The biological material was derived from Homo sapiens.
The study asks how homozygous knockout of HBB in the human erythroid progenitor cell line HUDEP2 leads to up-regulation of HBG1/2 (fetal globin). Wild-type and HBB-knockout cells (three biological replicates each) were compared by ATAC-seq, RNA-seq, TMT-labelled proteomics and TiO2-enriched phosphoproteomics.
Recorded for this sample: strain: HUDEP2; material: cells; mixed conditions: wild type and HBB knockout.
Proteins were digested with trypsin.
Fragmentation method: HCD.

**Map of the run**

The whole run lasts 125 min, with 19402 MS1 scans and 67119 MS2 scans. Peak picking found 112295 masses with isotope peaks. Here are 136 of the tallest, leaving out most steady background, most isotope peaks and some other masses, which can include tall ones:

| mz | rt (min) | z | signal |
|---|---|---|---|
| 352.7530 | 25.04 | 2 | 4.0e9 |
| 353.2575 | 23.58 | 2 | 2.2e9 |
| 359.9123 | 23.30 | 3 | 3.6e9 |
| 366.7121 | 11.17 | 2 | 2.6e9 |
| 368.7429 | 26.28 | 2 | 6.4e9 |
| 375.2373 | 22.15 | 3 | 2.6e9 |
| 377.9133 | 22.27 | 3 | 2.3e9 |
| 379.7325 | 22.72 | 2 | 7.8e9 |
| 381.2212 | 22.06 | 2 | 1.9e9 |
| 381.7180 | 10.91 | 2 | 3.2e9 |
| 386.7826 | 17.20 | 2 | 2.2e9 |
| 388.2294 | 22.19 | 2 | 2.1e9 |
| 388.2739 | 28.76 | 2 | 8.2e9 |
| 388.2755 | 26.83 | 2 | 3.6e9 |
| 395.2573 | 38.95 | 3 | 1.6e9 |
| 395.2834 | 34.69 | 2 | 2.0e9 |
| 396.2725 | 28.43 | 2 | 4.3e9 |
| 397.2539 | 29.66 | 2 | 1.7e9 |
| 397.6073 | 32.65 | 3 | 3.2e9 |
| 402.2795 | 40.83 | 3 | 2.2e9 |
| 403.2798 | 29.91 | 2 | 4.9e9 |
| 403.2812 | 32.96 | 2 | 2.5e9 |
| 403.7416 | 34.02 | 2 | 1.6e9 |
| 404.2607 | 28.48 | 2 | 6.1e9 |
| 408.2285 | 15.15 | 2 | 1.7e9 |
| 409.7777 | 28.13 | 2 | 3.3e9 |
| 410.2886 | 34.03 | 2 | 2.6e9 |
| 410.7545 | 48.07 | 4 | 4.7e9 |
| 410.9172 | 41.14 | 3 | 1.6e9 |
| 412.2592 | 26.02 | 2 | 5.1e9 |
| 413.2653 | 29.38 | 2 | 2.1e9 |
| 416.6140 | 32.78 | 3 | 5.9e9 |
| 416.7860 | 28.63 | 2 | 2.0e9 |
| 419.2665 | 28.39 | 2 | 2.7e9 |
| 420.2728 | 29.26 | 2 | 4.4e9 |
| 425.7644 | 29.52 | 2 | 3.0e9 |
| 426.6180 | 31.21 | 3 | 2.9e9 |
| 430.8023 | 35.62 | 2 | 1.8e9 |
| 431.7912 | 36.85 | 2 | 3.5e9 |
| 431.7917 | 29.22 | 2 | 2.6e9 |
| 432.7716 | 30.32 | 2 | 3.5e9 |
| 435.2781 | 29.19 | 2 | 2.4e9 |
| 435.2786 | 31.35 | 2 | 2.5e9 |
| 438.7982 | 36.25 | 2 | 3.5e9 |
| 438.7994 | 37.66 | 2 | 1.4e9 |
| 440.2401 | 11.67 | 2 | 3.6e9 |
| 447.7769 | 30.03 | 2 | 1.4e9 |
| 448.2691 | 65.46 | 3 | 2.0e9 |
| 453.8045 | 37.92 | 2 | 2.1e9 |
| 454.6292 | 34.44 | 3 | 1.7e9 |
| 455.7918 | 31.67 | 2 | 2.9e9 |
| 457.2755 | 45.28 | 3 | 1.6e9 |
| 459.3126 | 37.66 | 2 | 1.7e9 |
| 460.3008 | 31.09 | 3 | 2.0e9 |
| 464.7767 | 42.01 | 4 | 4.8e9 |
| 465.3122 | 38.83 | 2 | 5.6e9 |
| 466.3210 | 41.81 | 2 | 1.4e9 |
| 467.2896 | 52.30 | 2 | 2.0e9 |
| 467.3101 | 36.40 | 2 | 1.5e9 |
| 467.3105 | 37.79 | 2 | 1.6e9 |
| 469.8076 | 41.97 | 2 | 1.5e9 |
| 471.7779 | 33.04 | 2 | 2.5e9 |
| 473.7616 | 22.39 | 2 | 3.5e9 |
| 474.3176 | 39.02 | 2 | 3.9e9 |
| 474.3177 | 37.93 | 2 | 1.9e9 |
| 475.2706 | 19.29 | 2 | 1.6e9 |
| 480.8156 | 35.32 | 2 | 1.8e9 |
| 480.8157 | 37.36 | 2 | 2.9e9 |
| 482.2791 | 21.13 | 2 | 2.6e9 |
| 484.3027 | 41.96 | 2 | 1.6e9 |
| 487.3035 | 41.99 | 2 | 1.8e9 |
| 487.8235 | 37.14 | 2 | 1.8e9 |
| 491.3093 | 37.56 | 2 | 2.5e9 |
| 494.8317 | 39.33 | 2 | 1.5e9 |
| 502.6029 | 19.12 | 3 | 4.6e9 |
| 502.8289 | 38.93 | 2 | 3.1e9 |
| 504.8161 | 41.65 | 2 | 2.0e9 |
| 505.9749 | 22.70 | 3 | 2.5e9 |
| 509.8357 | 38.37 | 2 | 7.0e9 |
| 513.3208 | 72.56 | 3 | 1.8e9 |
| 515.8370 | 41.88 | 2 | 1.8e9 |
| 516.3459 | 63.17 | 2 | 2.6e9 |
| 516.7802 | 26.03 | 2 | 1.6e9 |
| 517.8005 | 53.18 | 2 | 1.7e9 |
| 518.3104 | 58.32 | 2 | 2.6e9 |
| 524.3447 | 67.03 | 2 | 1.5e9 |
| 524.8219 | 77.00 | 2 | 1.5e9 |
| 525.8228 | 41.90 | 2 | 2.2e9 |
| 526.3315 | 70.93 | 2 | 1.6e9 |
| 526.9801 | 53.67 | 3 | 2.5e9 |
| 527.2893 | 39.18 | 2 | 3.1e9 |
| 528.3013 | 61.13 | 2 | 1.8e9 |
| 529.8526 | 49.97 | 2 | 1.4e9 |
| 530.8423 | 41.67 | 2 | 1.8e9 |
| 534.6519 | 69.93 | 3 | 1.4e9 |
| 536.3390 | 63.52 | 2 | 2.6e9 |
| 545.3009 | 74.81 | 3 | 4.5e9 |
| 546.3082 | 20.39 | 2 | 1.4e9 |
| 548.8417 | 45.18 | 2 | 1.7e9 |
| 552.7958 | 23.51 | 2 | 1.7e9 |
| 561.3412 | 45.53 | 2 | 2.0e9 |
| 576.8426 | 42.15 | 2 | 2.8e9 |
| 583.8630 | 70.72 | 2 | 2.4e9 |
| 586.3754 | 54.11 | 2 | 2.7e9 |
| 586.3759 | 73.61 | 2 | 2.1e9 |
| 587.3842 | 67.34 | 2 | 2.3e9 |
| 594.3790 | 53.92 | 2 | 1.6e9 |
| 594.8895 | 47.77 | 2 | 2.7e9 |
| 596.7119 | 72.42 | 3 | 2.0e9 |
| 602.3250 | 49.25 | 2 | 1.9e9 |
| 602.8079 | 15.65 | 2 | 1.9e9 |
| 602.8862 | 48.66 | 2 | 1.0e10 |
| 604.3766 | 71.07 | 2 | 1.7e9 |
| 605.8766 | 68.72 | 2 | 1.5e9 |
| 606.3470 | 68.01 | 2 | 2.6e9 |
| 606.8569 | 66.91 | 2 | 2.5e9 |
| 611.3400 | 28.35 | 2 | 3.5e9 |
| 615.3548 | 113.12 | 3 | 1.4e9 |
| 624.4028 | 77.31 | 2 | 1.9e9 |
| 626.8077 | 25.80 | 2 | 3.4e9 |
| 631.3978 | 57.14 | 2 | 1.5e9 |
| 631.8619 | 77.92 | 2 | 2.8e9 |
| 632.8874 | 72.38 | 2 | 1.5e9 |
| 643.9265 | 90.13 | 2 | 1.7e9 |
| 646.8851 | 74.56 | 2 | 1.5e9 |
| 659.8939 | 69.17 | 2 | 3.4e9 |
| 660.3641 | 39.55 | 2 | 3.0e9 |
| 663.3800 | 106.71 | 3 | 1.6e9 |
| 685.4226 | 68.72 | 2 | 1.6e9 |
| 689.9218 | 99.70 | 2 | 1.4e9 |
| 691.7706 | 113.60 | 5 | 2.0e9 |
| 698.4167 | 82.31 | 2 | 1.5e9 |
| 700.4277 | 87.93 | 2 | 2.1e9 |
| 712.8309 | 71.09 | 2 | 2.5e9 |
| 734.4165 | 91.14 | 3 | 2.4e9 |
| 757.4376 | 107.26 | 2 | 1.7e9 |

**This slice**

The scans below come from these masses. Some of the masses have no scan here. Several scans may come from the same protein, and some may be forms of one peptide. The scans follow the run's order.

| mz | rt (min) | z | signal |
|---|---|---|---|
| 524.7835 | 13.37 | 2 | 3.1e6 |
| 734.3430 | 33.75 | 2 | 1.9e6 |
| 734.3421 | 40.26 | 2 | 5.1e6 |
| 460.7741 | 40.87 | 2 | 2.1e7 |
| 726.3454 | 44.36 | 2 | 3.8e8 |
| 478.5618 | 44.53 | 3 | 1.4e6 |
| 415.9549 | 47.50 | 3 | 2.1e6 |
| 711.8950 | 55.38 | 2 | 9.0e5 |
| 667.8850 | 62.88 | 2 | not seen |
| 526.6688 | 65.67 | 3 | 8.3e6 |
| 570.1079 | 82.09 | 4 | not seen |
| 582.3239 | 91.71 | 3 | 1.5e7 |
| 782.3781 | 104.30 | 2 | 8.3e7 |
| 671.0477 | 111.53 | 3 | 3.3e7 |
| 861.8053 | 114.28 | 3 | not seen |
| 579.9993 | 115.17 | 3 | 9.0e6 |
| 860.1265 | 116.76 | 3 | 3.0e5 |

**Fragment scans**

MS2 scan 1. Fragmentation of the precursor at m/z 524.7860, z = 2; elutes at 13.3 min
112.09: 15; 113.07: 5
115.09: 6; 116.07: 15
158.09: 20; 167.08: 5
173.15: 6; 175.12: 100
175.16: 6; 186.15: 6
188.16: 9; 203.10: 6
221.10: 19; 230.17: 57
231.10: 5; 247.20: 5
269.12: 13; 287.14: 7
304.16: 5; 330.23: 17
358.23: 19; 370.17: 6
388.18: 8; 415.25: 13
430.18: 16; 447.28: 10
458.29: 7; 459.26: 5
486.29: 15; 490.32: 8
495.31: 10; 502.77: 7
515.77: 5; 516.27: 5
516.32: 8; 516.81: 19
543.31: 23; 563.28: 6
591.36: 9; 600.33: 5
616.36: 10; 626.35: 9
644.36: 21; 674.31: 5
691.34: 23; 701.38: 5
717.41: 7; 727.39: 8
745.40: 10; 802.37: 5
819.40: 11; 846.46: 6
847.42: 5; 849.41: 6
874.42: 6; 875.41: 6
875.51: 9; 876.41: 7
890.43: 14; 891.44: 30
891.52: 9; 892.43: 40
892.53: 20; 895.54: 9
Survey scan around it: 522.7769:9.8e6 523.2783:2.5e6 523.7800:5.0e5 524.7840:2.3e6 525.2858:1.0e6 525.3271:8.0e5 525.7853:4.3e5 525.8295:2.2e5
Match: (tmt)-QGAGTTER (0.99)
Source protein: SH3 domain-containing kinase-binding protein 1 (SH3KBP1, Q96B97)
Ions assigned: imm. R-NH3 112.09 | y1-NH3 158.09 | y1 175.12 | int(TT) 203.10 | whole tag 230.17 | int(TE) 231.10 | y2-NH3 287.14 | y2 304.16 | a1 330.23 | b1 358.23 | y3-NH3 388.18 | b2 415.25 | a3 458.29 | b3 486.29 | precursor-H2O++ 515.77 | precursor-NH3++ 516.27 | b4 543.31 | y5 563.28 | a5 616.36 | b5-H2O 626.35 | b5 644.36 | y7-NH3 674.31 | y7 691.34 | a6 717.41 | b6-H2O 727.39 | b6 745.40

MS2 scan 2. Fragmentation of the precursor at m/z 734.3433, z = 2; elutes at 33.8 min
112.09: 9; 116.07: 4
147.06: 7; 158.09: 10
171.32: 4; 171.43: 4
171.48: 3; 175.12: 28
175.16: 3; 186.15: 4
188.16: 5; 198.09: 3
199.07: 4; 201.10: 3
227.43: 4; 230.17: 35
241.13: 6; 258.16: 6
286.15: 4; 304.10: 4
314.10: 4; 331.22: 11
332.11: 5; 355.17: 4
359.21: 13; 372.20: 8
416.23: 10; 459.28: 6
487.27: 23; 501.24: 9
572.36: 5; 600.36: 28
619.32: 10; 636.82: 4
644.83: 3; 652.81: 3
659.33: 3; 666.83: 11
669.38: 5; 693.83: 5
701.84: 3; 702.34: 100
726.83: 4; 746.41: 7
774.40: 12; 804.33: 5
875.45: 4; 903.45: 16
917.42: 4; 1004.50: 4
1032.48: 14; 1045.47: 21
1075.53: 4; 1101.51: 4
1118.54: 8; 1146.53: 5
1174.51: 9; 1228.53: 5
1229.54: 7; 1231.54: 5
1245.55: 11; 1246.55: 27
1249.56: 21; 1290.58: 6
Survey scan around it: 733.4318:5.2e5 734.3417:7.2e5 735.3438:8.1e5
Match: [+229.1629]-EGALC[+71.0371]EENM[+15.9949]R (0.90)
Source protein: Elongation factor 2 (EEF2, P13639)
Ions assigned: imm. R-NH3 112.09 | y1-NH3 158.09 | y1 175.12 | whole tag 230.17 | y2-CH4SO 258.16 | a1 331.22 | b1 359.21 | y3-CH4SO 372.20 | b2 416.23 | a3 459.28 | b3 487.27 | y4-CH4SO 501.24 | a4 572.36 | b4 600.36 | precursor-CH4SO++ 702.34 | a5 746.41 | b5 774.40 | y6-CH4SO 804.33 | a6 875.45 | b6 903.45 | a7 1004.50 | b7 1032.48 | y9-CH4SO 1045.47 | a8 1118.54 | b8 1146.53

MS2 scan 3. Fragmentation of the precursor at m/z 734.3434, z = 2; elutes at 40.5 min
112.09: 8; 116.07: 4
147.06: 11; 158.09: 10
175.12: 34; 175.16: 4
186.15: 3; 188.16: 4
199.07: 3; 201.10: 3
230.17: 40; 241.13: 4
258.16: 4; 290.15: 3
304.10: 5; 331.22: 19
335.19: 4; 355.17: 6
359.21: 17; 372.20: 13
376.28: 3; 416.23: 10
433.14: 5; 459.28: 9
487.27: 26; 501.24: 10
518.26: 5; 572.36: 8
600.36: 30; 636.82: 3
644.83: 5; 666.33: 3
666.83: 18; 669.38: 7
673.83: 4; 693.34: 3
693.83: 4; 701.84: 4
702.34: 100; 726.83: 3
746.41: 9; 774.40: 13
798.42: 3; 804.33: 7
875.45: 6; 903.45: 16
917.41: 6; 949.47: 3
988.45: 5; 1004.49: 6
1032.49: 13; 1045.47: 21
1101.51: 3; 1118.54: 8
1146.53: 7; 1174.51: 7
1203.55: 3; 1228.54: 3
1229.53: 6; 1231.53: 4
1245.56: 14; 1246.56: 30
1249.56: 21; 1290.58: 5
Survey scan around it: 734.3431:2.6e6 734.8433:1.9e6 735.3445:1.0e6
The same precursor as scan 2, but 7 min later. The peaks in common include scan 2's b2, b3, b4, b5, b6, b7, b8 and y1.
Match: [+229.1629]-EGALC[+71.0371]EENM[+15.9949]R (0.90)
Source protein: Elongation factor 2 (EEF2, P13639)
Ions assigned: imm. R-NH3 112.09 | y1-NH3 158.09 | y1 175.12 | whole tag 230.17 | y2-CH4SO 258.16 | a1 331.22 | b1 359.21 | y3-CH4SO 372.20 | b2 416.23 | int(C[+71.0371]EE) 433.14 | a3 459.28 | b3 487.27 | y4-CH4SO 501.24 | a4 572.36 | b4 600.36 | precursor-CH4SO++ 702.34 | a5 746.41 | b5 774.40 | y6-CH4SO 804.33 | a6 875.45 | b6 903.45 | y7-CH4SO 917.41 | y8-CH4SO 988.45 | a7 1004.49 | b7 1032.49 | y9-CH4SO 1045.47 | a8 1118.54 | b8 1146.53

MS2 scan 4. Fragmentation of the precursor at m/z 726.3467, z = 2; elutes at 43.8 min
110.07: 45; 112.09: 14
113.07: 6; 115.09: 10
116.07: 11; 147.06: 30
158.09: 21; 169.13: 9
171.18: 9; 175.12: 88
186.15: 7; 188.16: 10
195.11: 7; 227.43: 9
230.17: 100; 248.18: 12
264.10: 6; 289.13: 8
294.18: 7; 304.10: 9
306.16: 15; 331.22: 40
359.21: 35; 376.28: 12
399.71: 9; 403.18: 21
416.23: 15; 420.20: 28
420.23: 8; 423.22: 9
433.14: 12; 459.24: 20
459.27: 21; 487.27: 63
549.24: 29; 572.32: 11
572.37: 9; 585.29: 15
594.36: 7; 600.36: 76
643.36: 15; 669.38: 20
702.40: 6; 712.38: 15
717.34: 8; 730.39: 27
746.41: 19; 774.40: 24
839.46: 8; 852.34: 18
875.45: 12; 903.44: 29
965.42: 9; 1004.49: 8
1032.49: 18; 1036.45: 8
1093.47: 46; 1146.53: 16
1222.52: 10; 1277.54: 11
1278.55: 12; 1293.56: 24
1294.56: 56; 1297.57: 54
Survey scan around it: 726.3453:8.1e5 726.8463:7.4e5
Relative to scan 2, this peptide measures about 15.99 Da lighter. Recurring here: that scan's b2, b3, b4, b5, b6, b7, b8 and y1.
Match: [+229.1629]-EGALC[+71.0371]EENMR (0.90)
Source protein: Elongation factor 2 (EEF2, P13639)
Ions assigned: imm. R-NH3 112.09 | y1-NH3 158.09 | y1 175.12 | whole tag 230.17 | y2-NH3 289.13 | int(C[+71.0371]E) 304.10 | y2 306.16 | a1 331.22 | b1 359.21 | y3-NH3 403.18 | b2 416.23 | y3 420.20 | int(C[+71.0371]EE) 433.14 | a3 459.27 | b3 487.27 | y4 549.24 | b4 600.36 | precursor-H2O++ 717.34 | a5 746.41 | b5 774.40 | y6 852.34 | a6 875.45 | b6 903.44 | y7 965.42 | a7 1004.49 | b7 1032.49 | y8 1036.45 | y9 1093.47 | b8 1146.53

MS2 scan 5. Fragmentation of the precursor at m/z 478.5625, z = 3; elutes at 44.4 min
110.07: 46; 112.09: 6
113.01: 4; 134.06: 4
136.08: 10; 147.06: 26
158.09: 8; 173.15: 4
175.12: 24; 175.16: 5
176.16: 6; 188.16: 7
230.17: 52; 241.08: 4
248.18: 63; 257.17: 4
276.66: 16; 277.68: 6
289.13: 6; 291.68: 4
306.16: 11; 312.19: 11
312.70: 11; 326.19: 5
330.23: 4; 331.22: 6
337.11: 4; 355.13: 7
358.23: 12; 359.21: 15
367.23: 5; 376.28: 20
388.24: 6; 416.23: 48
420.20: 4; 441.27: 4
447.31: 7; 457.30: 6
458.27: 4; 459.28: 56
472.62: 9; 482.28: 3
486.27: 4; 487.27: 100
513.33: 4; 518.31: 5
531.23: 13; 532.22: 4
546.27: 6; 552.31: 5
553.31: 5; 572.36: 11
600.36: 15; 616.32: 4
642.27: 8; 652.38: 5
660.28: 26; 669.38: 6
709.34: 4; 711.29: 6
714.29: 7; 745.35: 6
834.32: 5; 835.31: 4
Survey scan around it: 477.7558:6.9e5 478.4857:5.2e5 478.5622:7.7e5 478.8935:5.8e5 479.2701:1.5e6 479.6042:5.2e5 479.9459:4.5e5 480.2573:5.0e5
Match: [+229.1629]-EGALC[+71.0371]EE[-18.0106]NMR (0.25); else [+229.1629]-EGALC[+71.0371]E[-18.0106]ENMR (0.15)
Same sequence; the site is what is uncertain.
Source protein: Elongation factor 2 (EEF2, P13639), if the peptide is right
Ions assigned under the best match: imm. R-NH3 112.09 | y1-NH3 158.09 | y1 175.12 | whole tag 230.17 | int(EE[-18.0106]) 241.08 | y2-NH3 289.13 | y2 306.16 | a1 331.22 | int(EE[-18.0106]N-H2O) 337.11 | int(EE[-18.0106]N) 355.13 | b1 359.21 | a2 388.24 | b2 416.23 | y3 420.20 | a3 459.28 | b3 487.27 | y4 531.23 | a4 572.36 | b4 600.36 | y5-H2O 642.27 | y5 660.28 | y6 834.32

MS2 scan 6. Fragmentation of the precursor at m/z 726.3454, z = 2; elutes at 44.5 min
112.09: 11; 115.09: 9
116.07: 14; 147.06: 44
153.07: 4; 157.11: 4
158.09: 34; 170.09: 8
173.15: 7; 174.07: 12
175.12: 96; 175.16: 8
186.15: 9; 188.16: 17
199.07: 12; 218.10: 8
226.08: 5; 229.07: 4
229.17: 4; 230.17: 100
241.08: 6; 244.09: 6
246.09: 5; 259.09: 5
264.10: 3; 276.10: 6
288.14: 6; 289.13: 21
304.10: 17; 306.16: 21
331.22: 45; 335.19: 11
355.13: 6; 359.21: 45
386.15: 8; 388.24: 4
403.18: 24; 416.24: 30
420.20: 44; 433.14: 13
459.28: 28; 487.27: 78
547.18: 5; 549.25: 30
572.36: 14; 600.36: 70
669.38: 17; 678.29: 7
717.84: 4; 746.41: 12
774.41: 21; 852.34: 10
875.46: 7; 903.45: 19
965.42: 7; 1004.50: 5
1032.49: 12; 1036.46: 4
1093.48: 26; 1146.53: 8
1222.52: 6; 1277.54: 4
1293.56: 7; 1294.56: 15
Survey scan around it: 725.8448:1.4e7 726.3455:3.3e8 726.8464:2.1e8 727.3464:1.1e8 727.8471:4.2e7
Same precursor as scan 4. Shared peaks include scan 4's y1, y2, y3, y4, y6, y7, y8 and y9.
Match: [+229.1629]-EGALC[+71.0371]EENMR (0.90)
Source protein: Elongation factor 2 (EEF2, P13639)
Ions assigned: imm. R-NH3 112.09 | y1-H2O 157.11 | y1-NH3 158.09 | y1 175.12 | int(NM-CO) 218.10 | int(EN-H2O) 226.08 | whole tag 230.17 | int(EE-H2O) 241.08 | int(EN) 244.09 | int(NM) 246.09 | int(EE) 259.09 | int(C[+71.0371]E-CO) 276.10 | int(LC[+71.0371]) 288.14 | y2-NH3 289.13 | int(C[+71.0371]E) 304.10 | y2 306.16 | a1 331.22 | b1 359.21 | a2 388.24 | y3-NH3 403.18 | b2 416.24 | y3 420.20 | int(C[+71.0371]EE) 433.14 | a3 459.28 | b3 487.27 | int(C[+71.0371]EEN) 547.18 | y4 549.25 | a4 572.36 | b4 600.36 | y5 678.29 | precursor-NH3++ 717.84 | a5 746.41 | b5 774.41 | y6 852.34 | a6 875.46 | b6 903.45 | y7 965.42 | a7 1004.50 | b7 1032.49 | y8 1036.46 | y9 1093.48 | b8 1146.53

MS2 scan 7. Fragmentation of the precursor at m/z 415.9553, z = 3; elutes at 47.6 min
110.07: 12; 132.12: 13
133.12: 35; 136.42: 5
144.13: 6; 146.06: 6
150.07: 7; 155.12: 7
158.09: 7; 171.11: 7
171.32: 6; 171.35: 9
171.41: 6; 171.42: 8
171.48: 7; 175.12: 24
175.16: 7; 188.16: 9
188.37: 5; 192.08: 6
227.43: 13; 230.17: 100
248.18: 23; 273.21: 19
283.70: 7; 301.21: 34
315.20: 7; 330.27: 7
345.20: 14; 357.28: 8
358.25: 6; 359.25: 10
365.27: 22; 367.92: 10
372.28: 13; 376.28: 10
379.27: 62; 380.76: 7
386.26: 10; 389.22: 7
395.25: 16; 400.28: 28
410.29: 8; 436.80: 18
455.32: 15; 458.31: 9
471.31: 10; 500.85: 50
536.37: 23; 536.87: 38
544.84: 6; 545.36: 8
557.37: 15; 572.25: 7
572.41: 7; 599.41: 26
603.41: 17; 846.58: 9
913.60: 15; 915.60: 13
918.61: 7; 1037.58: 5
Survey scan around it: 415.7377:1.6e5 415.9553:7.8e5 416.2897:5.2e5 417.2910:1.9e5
Match: none found

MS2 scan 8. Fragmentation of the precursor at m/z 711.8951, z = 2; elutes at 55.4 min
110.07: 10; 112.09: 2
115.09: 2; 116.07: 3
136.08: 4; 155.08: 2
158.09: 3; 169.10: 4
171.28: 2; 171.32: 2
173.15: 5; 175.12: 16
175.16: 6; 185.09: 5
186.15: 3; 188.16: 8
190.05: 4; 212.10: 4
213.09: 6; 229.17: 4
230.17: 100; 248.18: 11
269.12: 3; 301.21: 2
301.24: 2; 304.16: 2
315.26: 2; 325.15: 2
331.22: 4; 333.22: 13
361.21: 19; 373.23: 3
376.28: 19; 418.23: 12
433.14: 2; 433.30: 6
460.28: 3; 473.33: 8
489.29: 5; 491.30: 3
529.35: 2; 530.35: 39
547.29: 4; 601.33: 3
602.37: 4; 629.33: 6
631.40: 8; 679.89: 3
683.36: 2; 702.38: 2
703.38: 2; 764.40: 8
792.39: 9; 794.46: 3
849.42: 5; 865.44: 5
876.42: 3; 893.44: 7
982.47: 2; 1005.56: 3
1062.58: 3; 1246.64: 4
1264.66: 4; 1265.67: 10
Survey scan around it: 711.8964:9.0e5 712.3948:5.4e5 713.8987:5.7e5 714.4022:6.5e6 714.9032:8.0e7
Match: (tmt)-MGPNYTPGK(tmt) (0.99)
Source protein: Elongation factor 2 (EEF2, P13639)
Ions assigned: imm. Y 136.08 | whole tag 230.17 | int(GPN) 269.12 | a1 333.22 | b1 361.21 | y1 376.28 | b2 418.23 | y2 433.30 | y3 530.35 | a4 601.33 | b4 629.33 | y4 631.40 | precursor-NH3++ 703.38 | a5 764.40 | b5 792.39 | y5 794.46 | a6 865.44 | b6-NH3 876.42 | b6 893.44 | y7 1005.56 | y8 1062.58

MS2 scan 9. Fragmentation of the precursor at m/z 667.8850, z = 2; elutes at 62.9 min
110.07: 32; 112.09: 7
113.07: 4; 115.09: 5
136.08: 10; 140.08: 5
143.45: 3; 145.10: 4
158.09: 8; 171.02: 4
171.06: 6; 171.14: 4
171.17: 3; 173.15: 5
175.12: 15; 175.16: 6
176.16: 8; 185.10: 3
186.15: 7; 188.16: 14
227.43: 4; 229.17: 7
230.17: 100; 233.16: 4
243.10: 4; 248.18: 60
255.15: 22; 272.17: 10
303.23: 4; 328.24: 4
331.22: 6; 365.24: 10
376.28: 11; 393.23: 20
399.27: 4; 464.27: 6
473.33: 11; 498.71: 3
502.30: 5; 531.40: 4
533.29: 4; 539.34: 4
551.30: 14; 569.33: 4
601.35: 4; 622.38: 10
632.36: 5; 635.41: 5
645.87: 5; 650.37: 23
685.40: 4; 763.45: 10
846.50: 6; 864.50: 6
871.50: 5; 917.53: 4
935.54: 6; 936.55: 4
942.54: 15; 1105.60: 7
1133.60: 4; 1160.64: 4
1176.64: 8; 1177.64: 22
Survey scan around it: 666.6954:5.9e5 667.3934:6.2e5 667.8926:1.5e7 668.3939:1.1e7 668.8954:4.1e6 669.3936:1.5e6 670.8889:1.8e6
Match: (tmt)-YASVLTAQPR (0.99)
Source protein: Elongation factor 2 (EEF2, P13639)
Ions assigned: imm. R-NH3 112.09 | imm. Y 136.08 | y1-NH3 158.09 | y1 175.12 | whole tag 230.17 | y2-NH3 255.15 | y2 272.17 | a1 365.24 | b1 393.23 | b2 464.27 | b3-H2O 533.29 | b3 551.30 | a4 622.38 | b4-H2O 632.36 | b4 650.37 | y6 685.40 | b5 763.45 | b6-H2O 846.50 | b6 864.50 | y8 871.50 | b7-H2O 917.53 | b7 935.54 | y9 942.54 | b9 1160.64

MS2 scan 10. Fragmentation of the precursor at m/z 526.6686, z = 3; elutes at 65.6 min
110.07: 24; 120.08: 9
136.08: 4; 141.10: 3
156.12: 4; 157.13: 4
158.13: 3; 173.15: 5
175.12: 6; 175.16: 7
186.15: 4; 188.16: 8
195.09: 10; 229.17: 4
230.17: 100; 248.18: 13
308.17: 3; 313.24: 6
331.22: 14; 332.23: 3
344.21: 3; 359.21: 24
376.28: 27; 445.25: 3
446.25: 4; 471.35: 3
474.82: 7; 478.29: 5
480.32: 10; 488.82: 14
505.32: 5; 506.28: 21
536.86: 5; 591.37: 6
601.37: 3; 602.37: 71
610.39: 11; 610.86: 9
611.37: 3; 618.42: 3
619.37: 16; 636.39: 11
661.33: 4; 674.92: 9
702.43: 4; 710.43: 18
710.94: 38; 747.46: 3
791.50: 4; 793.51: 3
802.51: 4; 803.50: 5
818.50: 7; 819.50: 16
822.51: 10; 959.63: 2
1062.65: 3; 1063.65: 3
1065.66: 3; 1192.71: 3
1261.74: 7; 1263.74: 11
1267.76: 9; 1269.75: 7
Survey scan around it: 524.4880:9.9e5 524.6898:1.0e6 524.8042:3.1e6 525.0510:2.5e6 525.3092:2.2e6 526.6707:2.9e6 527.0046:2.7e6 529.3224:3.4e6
Match: (tmt)-EFLK(tmt)PEK(tmt) (0.99)
Source protein: Prolyl 3-hydroxylase OGFOD1 (OGFOD1, Q8N543)
Ions assigned: imm. F 120.08 | whole tag 230.17 | a1 331.22 | b1 359.21 | y1 376.28 | a2 478.29 | y4++ 480.32 | b4++ 488.82 | y2 505.32 | b2 506.28 | y5++ 536.86 | a3 591.37 | y3 602.37 | y6++ 610.39 | int(FLK(tmt)) 618.42 | b3 619.37 | y4 959.63

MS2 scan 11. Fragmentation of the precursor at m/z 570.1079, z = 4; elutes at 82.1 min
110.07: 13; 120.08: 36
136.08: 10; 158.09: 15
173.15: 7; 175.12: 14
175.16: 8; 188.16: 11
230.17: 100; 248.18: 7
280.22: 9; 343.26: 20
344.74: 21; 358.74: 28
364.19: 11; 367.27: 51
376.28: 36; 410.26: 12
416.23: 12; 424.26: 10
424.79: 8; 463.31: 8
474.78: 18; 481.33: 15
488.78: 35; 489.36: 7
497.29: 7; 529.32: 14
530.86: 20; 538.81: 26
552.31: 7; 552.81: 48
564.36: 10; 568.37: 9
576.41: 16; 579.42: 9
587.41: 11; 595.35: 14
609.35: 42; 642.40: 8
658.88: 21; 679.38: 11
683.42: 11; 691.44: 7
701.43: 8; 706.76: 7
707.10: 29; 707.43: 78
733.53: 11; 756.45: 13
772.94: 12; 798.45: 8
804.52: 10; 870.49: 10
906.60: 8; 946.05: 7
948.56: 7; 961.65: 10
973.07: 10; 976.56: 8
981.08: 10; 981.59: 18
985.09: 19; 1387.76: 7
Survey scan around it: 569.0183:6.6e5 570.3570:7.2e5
Match: (tmt)-K(tmt)EMEQLVLDK(tmt)K(tmt) (0.99)
Source protein: Synapse-associated protein 1 (SYAP1, Q96A49)
Ions assigned: whole tag 230.17 | b2++ 358.74 | y2++ 367.27 | y1 376.28 | b3++ 424.26 | y3++ 424.79 | y4++ 481.33 | b4++ 488.78 | y5++ 530.86 | b5++ 552.81 | y6++ 587.41 | b6++ 609.35 | b7++ 658.88 | y2 733.53 | b9++ 772.94 | a4 948.56 | y4 961.65 | b4 976.56

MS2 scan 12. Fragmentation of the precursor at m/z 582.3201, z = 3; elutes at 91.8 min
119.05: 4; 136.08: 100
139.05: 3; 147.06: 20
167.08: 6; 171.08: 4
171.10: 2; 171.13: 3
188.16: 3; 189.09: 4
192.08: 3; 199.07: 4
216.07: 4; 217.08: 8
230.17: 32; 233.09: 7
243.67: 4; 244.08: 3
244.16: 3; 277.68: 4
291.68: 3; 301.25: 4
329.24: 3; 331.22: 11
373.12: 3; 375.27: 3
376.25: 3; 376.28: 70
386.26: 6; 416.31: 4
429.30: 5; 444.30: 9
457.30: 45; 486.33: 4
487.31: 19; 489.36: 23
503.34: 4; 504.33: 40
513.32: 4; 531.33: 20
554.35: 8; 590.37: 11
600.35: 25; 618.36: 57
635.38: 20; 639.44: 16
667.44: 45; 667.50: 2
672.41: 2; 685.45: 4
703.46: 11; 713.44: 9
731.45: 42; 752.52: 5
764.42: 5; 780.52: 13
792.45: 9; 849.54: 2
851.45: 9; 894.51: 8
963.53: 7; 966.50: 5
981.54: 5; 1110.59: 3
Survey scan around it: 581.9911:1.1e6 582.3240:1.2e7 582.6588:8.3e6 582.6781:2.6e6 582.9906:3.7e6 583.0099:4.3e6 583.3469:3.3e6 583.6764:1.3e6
Match: (tmt)-TLSSLYSEMQK(tmt) (0.90)
Source protein: Osteopetrosis-associated transmembrane protein 1 (OSTM1, Q86WC4)
Ions assigned: imm. Y 136.08 | int(SE-CO) 189.09 | int(SE-H2O) 199.07 | int(SE) 217.08 | whole tag 230.17 | y2-NH3++ 244.16 | b1 331.22 | y1 376.28 | a2 416.31 | b2 444.30 | y2-H2O 486.33 | y2-NH3 487.31 | a3 503.34 | y2 504.33 | b3-H2O 513.32 | b3 531.33 | a4 590.37 | b4-H2O 600.35 | b4 618.36 | y3 635.38 | a5 703.46 | b5-H2O 713.44 | b5 731.45 | y4 764.42 | y5 851.45 | b6 894.51 | b7-H2O 963.53 | b7 981.54 | b8 1110.59

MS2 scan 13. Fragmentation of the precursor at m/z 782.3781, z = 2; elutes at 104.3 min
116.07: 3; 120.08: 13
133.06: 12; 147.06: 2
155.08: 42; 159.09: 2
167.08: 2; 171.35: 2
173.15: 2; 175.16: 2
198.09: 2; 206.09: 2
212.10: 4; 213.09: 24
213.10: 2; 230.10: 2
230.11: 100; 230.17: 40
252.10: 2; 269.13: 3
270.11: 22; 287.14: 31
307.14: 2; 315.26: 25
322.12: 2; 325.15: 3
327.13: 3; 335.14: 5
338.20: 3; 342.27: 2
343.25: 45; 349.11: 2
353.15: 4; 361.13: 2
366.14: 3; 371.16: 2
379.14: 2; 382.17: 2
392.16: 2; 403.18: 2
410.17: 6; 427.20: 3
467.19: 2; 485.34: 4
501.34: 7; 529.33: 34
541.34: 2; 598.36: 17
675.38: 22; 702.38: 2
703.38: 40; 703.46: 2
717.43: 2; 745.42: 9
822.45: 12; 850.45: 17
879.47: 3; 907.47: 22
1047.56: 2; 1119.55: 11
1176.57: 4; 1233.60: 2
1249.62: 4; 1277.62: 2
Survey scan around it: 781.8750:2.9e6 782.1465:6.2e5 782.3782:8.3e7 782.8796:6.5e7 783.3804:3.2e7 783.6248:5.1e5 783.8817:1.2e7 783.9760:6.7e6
Match: [+229.1629]-IWC[+71.0371]FGPDGTGPN (0.90)
Source protein: Elongation factor 2 (EEF2, P13639)
Ions assigned: imm. F 120.08 | y1 133.06 | int(GP) 155.08 | imm. W 159.09 | y2-H2O 212.10 | y2-NH3 213.09 | y2 230.11 | whole tag 230.17 | y3-H2O 269.13 | y3-NH3 270.11 | y3 287.14 | a1 315.26 | int(C[+71.0371]F) 322.12 | int(GPDG) 327.13 | b1 343.25 | int(WC[+71.0371]) 361.13 | y4-NH3 371.16 | int(C[+71.0371]FG) 379.14 | y5-H2O 427.20 | a2 501.34 | b2 529.33 | a3 675.38 | b3 703.38 | a4 822.45 | b4 850.45 | a5 879.47 | b5 907.47 | b7 1119.55 | b8 1176.57 | a9 1249.62 | b9 1277.62

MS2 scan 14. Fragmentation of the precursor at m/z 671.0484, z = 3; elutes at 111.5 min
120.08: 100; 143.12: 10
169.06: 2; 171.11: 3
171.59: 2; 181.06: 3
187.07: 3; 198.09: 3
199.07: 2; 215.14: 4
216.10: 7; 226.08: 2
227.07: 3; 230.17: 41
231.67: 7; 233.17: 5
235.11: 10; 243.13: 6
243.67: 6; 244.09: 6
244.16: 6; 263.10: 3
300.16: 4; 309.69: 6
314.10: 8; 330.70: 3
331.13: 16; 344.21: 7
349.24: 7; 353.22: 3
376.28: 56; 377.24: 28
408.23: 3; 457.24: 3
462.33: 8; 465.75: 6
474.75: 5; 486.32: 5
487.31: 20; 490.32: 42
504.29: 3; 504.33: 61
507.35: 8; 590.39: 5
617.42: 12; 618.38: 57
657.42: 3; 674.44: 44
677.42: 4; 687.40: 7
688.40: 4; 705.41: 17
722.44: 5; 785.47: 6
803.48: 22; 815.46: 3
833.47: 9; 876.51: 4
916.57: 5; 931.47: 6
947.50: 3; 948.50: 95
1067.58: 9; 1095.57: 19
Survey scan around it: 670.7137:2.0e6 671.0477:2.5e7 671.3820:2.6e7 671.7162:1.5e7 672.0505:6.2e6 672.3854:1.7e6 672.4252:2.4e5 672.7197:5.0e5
Match: (tmt)-FIQSQDFLEGLQK(tmt) (0.99)
Source protein: Prolyl 3-hydroxylase OGFOD1 (OGFOD1, Q8N543)
Ions assigned: imm. F 120.08 | int(GL-CO) 143.12 | int(EG-H2O) 169.06 | int(GL) 171.11 | int(EG) 187.07 | int(QS-H2O) 198.09 | int(LE-CO) 215.14 | int(QS) 216.10 | whole tag 230.17 | int(DF-CO) 235.11 | int(LE) 243.13 | int(QD) 244.09 | y2-NH3++ 244.16 | int(DF) 263.10 | int(LEG) 300.16 | int(SQD) 331.13 | a1 349.24 | y1 376.28 | b1 377.24 | a2 462.33 | y2-H2O 486.32 | y2-NH3 487.31 | b2 490.32 | y2 504.33 | a3 590.39 | y3 617.42 | b3 618.38 | y4-NH3 657.42 | y4 674.44 | a4 677.42 | b4-H2O 687.40 | b4 705.41 | y5-H2O 785.47 | y5 803.48 | b5-H2O 815.46 | b5 833.47 | y6 916.57 | b6-NH3 931.47 | b6 948.50 | a7 1067.58 | b7 1095.57

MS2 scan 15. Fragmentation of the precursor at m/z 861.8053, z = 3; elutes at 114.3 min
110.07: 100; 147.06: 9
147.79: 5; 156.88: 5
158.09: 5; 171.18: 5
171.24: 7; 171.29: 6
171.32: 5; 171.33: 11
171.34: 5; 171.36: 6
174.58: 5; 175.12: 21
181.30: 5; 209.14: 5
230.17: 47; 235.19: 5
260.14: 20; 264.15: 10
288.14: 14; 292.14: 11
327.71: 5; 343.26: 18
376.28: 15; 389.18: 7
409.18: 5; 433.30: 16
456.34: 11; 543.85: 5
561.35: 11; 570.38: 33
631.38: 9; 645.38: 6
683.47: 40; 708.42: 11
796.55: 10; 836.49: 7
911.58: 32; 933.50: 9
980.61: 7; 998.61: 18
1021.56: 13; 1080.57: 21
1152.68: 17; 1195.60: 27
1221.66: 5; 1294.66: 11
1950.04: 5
Match: (tmt)-LINLIDSPGHVDFSSEVTAALR (0.99)
Source protein: Elongation factor 2 (EEF2, P13639)
Ions assigned: imm. H 110.07 | y1-NH3 158.09 | y1 175.12 | whole tag 230.17 | int(PGH) 292.14 | b1 343.26 | int(GHVD) 409.18 | b2 456.34 | b3 570.38 | b10++ 645.38 | b4 683.47 | b5 796.55 | b6 911.58 | y9 933.50 | b7-H2O 980.61 | b7 998.61 | y10 1080.57 | b9 1152.68 | y11 1195.60 | y12 1294.66

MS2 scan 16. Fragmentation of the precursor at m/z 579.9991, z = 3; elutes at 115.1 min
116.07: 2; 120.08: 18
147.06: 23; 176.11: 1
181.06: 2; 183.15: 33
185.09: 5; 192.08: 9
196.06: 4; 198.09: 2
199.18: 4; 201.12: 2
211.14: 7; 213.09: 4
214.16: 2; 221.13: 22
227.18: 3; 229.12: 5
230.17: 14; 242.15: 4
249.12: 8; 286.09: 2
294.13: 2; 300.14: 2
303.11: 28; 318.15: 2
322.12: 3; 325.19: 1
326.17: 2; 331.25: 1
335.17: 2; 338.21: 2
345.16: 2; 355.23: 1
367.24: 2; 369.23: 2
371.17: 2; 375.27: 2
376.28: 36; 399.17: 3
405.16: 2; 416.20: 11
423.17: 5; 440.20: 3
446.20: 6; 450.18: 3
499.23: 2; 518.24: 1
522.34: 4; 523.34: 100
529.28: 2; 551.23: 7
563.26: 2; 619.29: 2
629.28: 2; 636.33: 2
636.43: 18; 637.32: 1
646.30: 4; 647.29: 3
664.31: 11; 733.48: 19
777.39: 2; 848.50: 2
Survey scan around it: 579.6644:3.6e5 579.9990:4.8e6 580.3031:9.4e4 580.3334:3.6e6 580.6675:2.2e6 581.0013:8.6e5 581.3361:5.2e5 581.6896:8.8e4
Match: TFC[+71.0371]QLILDPIFK[+229.1629] (0.90)
Source protein: Elongation factor 2 (EEF2, P13639)
Ions assigned: imm. F 120.08 | int(PI-CO) 183.15 | int(DP-CO) 185.09 | int(LI-CO) 199.18 | int(LD-CO) 201.12 | int(PI) 211.14 | int(DP) 213.09 | int(QL-CO) 214.16 | a2 221.13 | int(LI) 227.18 | int(LD) 229.12 | whole tag 230.17 | int(QL) 242.15 | b2 249.12 | int(FC[+71.0371]-CO) 294.13 | int(C[+71.0371]Q) 303.11 | int(FC[+71.0371]) 322.12 | int(LDP) 326.17 | int(QLI) 355.23 | y4++ 367.24 | y1 376.28 | b3-H2O 405.16 | int(C[+71.0371]QL) 416.20 | b3 423.17 | int(FC[+71.0371]Q) 450.18 | y2 523.34 | int(C[+71.0371]QLI) 529.28 | b4 551.23 | int(FC[+71.0371]QL) 563.26 | y3 636.43 | b5-H2O 646.30 | b5-NH3 647.29 | b5 664.31 | y4 733.48 | b6 777.39 | y5 848.50

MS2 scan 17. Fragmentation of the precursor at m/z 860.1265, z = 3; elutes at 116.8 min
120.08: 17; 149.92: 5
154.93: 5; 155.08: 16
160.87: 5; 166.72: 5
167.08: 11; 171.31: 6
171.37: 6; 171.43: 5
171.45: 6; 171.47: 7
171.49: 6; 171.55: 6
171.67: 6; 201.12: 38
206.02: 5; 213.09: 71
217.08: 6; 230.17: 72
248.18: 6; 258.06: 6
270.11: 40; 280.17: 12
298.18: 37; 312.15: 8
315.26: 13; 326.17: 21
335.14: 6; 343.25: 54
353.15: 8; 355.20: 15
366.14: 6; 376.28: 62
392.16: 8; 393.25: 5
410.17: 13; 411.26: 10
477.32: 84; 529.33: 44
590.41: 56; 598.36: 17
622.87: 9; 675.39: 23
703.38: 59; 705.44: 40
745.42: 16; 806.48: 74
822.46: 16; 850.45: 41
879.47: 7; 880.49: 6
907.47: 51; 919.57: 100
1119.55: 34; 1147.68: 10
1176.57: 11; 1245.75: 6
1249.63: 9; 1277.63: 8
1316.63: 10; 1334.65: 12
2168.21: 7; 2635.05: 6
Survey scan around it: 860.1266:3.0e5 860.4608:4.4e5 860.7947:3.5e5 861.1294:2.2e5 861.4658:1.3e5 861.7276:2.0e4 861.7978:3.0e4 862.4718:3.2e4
Relative to scan 13, the neutral mass is about 1014.62 Da heavier. Recurring here: scan 13's b1, b2, b3, b4, b5, b7, b8 and b9. Shifted by that mass: that scan's y1 to 1147.68 (y8 here).
Match: [+229.1629]-IWC[+71.0371]FGPDGTGPN[+0.9840]ILTDITK[+229.1629] (0.90)
Source protein: Elongation factor 2 (EEF2, P13639)
Ions assigned: imm. F 120.08 | int(GP) 155.08 | int(PD) 213.09 | int(TD) 217.08 | whole tag 230.17 | int(GPD) 270.11 | a1 315.26 | int(PN[+0.9840]I) 326.17 | b1 343.25 | y1 376.28 | y2 477.32 | b2 529.33 | y3 590.41 | y9++ 622.87 | a3 675.39 | b3 703.38 | y4 705.44 | y5 806.48 | a4 822.46 | b4 850.45 | a5 879.47 | b5 907.47 | y6 919.57 | b7 1119.55 | y8 1147.68 | b8 1176.57 | a9 1249.63 | b9 1277.63 | b10-H2O 1316.63 | b10 1334.65

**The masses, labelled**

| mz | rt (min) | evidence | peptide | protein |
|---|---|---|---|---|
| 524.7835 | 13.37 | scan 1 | (tmt)-QGAGTTER | SH3KBP1 |
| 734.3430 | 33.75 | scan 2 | [+229.1629]-EGALC[+71.0371]EENM[+15.9949]R | EEF2 |
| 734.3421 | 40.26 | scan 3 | [+229.1629]-EGALC[+71.0371]EENM[+15.9949]R | EEF2 |
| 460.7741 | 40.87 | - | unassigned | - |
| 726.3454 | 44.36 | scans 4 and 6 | [+229.1629]-EGALC[+71.0371]EENMR | EEF2 |
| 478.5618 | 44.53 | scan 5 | [+229.1629]-EGALC[+71.0371]EE[-18.0106]NMR (only a guess) | EEF2, if the peptide is right |
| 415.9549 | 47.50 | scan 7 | unassigned | - |
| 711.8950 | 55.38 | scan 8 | (tmt)-MGPNYTPGK(tmt) | EEF2 |
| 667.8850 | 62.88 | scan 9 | (tmt)-YASVLTAQPR | EEF2 |
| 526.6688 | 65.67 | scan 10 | (tmt)-EFLK(tmt)PEK(tmt) | OGFOD1 |
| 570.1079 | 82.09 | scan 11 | (tmt)-K(tmt)EMEQLVLDK(tmt)K(tmt) | SYAP1 |
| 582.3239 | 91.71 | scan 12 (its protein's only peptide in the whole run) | (tmt)-TLSSLYSEMQK(tmt) | OSTM1 (rests on one peptide) |
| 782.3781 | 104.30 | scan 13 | [+229.1629]-IWC[+71.0371]FGPDGTGPN | EEF2 |
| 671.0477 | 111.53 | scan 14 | (tmt)-FIQSQDFLEGLQK(tmt) | OGFOD1 |
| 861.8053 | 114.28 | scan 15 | (tmt)-LINLIDSPGHVDFSSEVTAALR | EEF2 |
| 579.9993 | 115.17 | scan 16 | TFC[+71.0371]QLILDPIFK[+229.1629] | EEF2 |
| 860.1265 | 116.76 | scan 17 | [+229.1629]-IWC[+71.0371]FGPDGTGPN[+0.9840]ILTDITK[+229.1629] | EEF2 |

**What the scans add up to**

- Scans 2, 3, 4, 6, 8, 9, 13, 15, 16 and 17: 7 peptides of Elongation factor 2 (EEF2, P13639). These scans cover residues 99-120, 288-299, 430-438, 649-667, 689-698 and 730-739 of its 858 residues. Scan 5 may belong here too.
- Scans 10 and 14: 2 peptides of Prolyl 3-hydroxylase OGFOD1 (OGFOD1, Q8N543). These scans cover residues 69-81 and 297-303 of its 542 residues.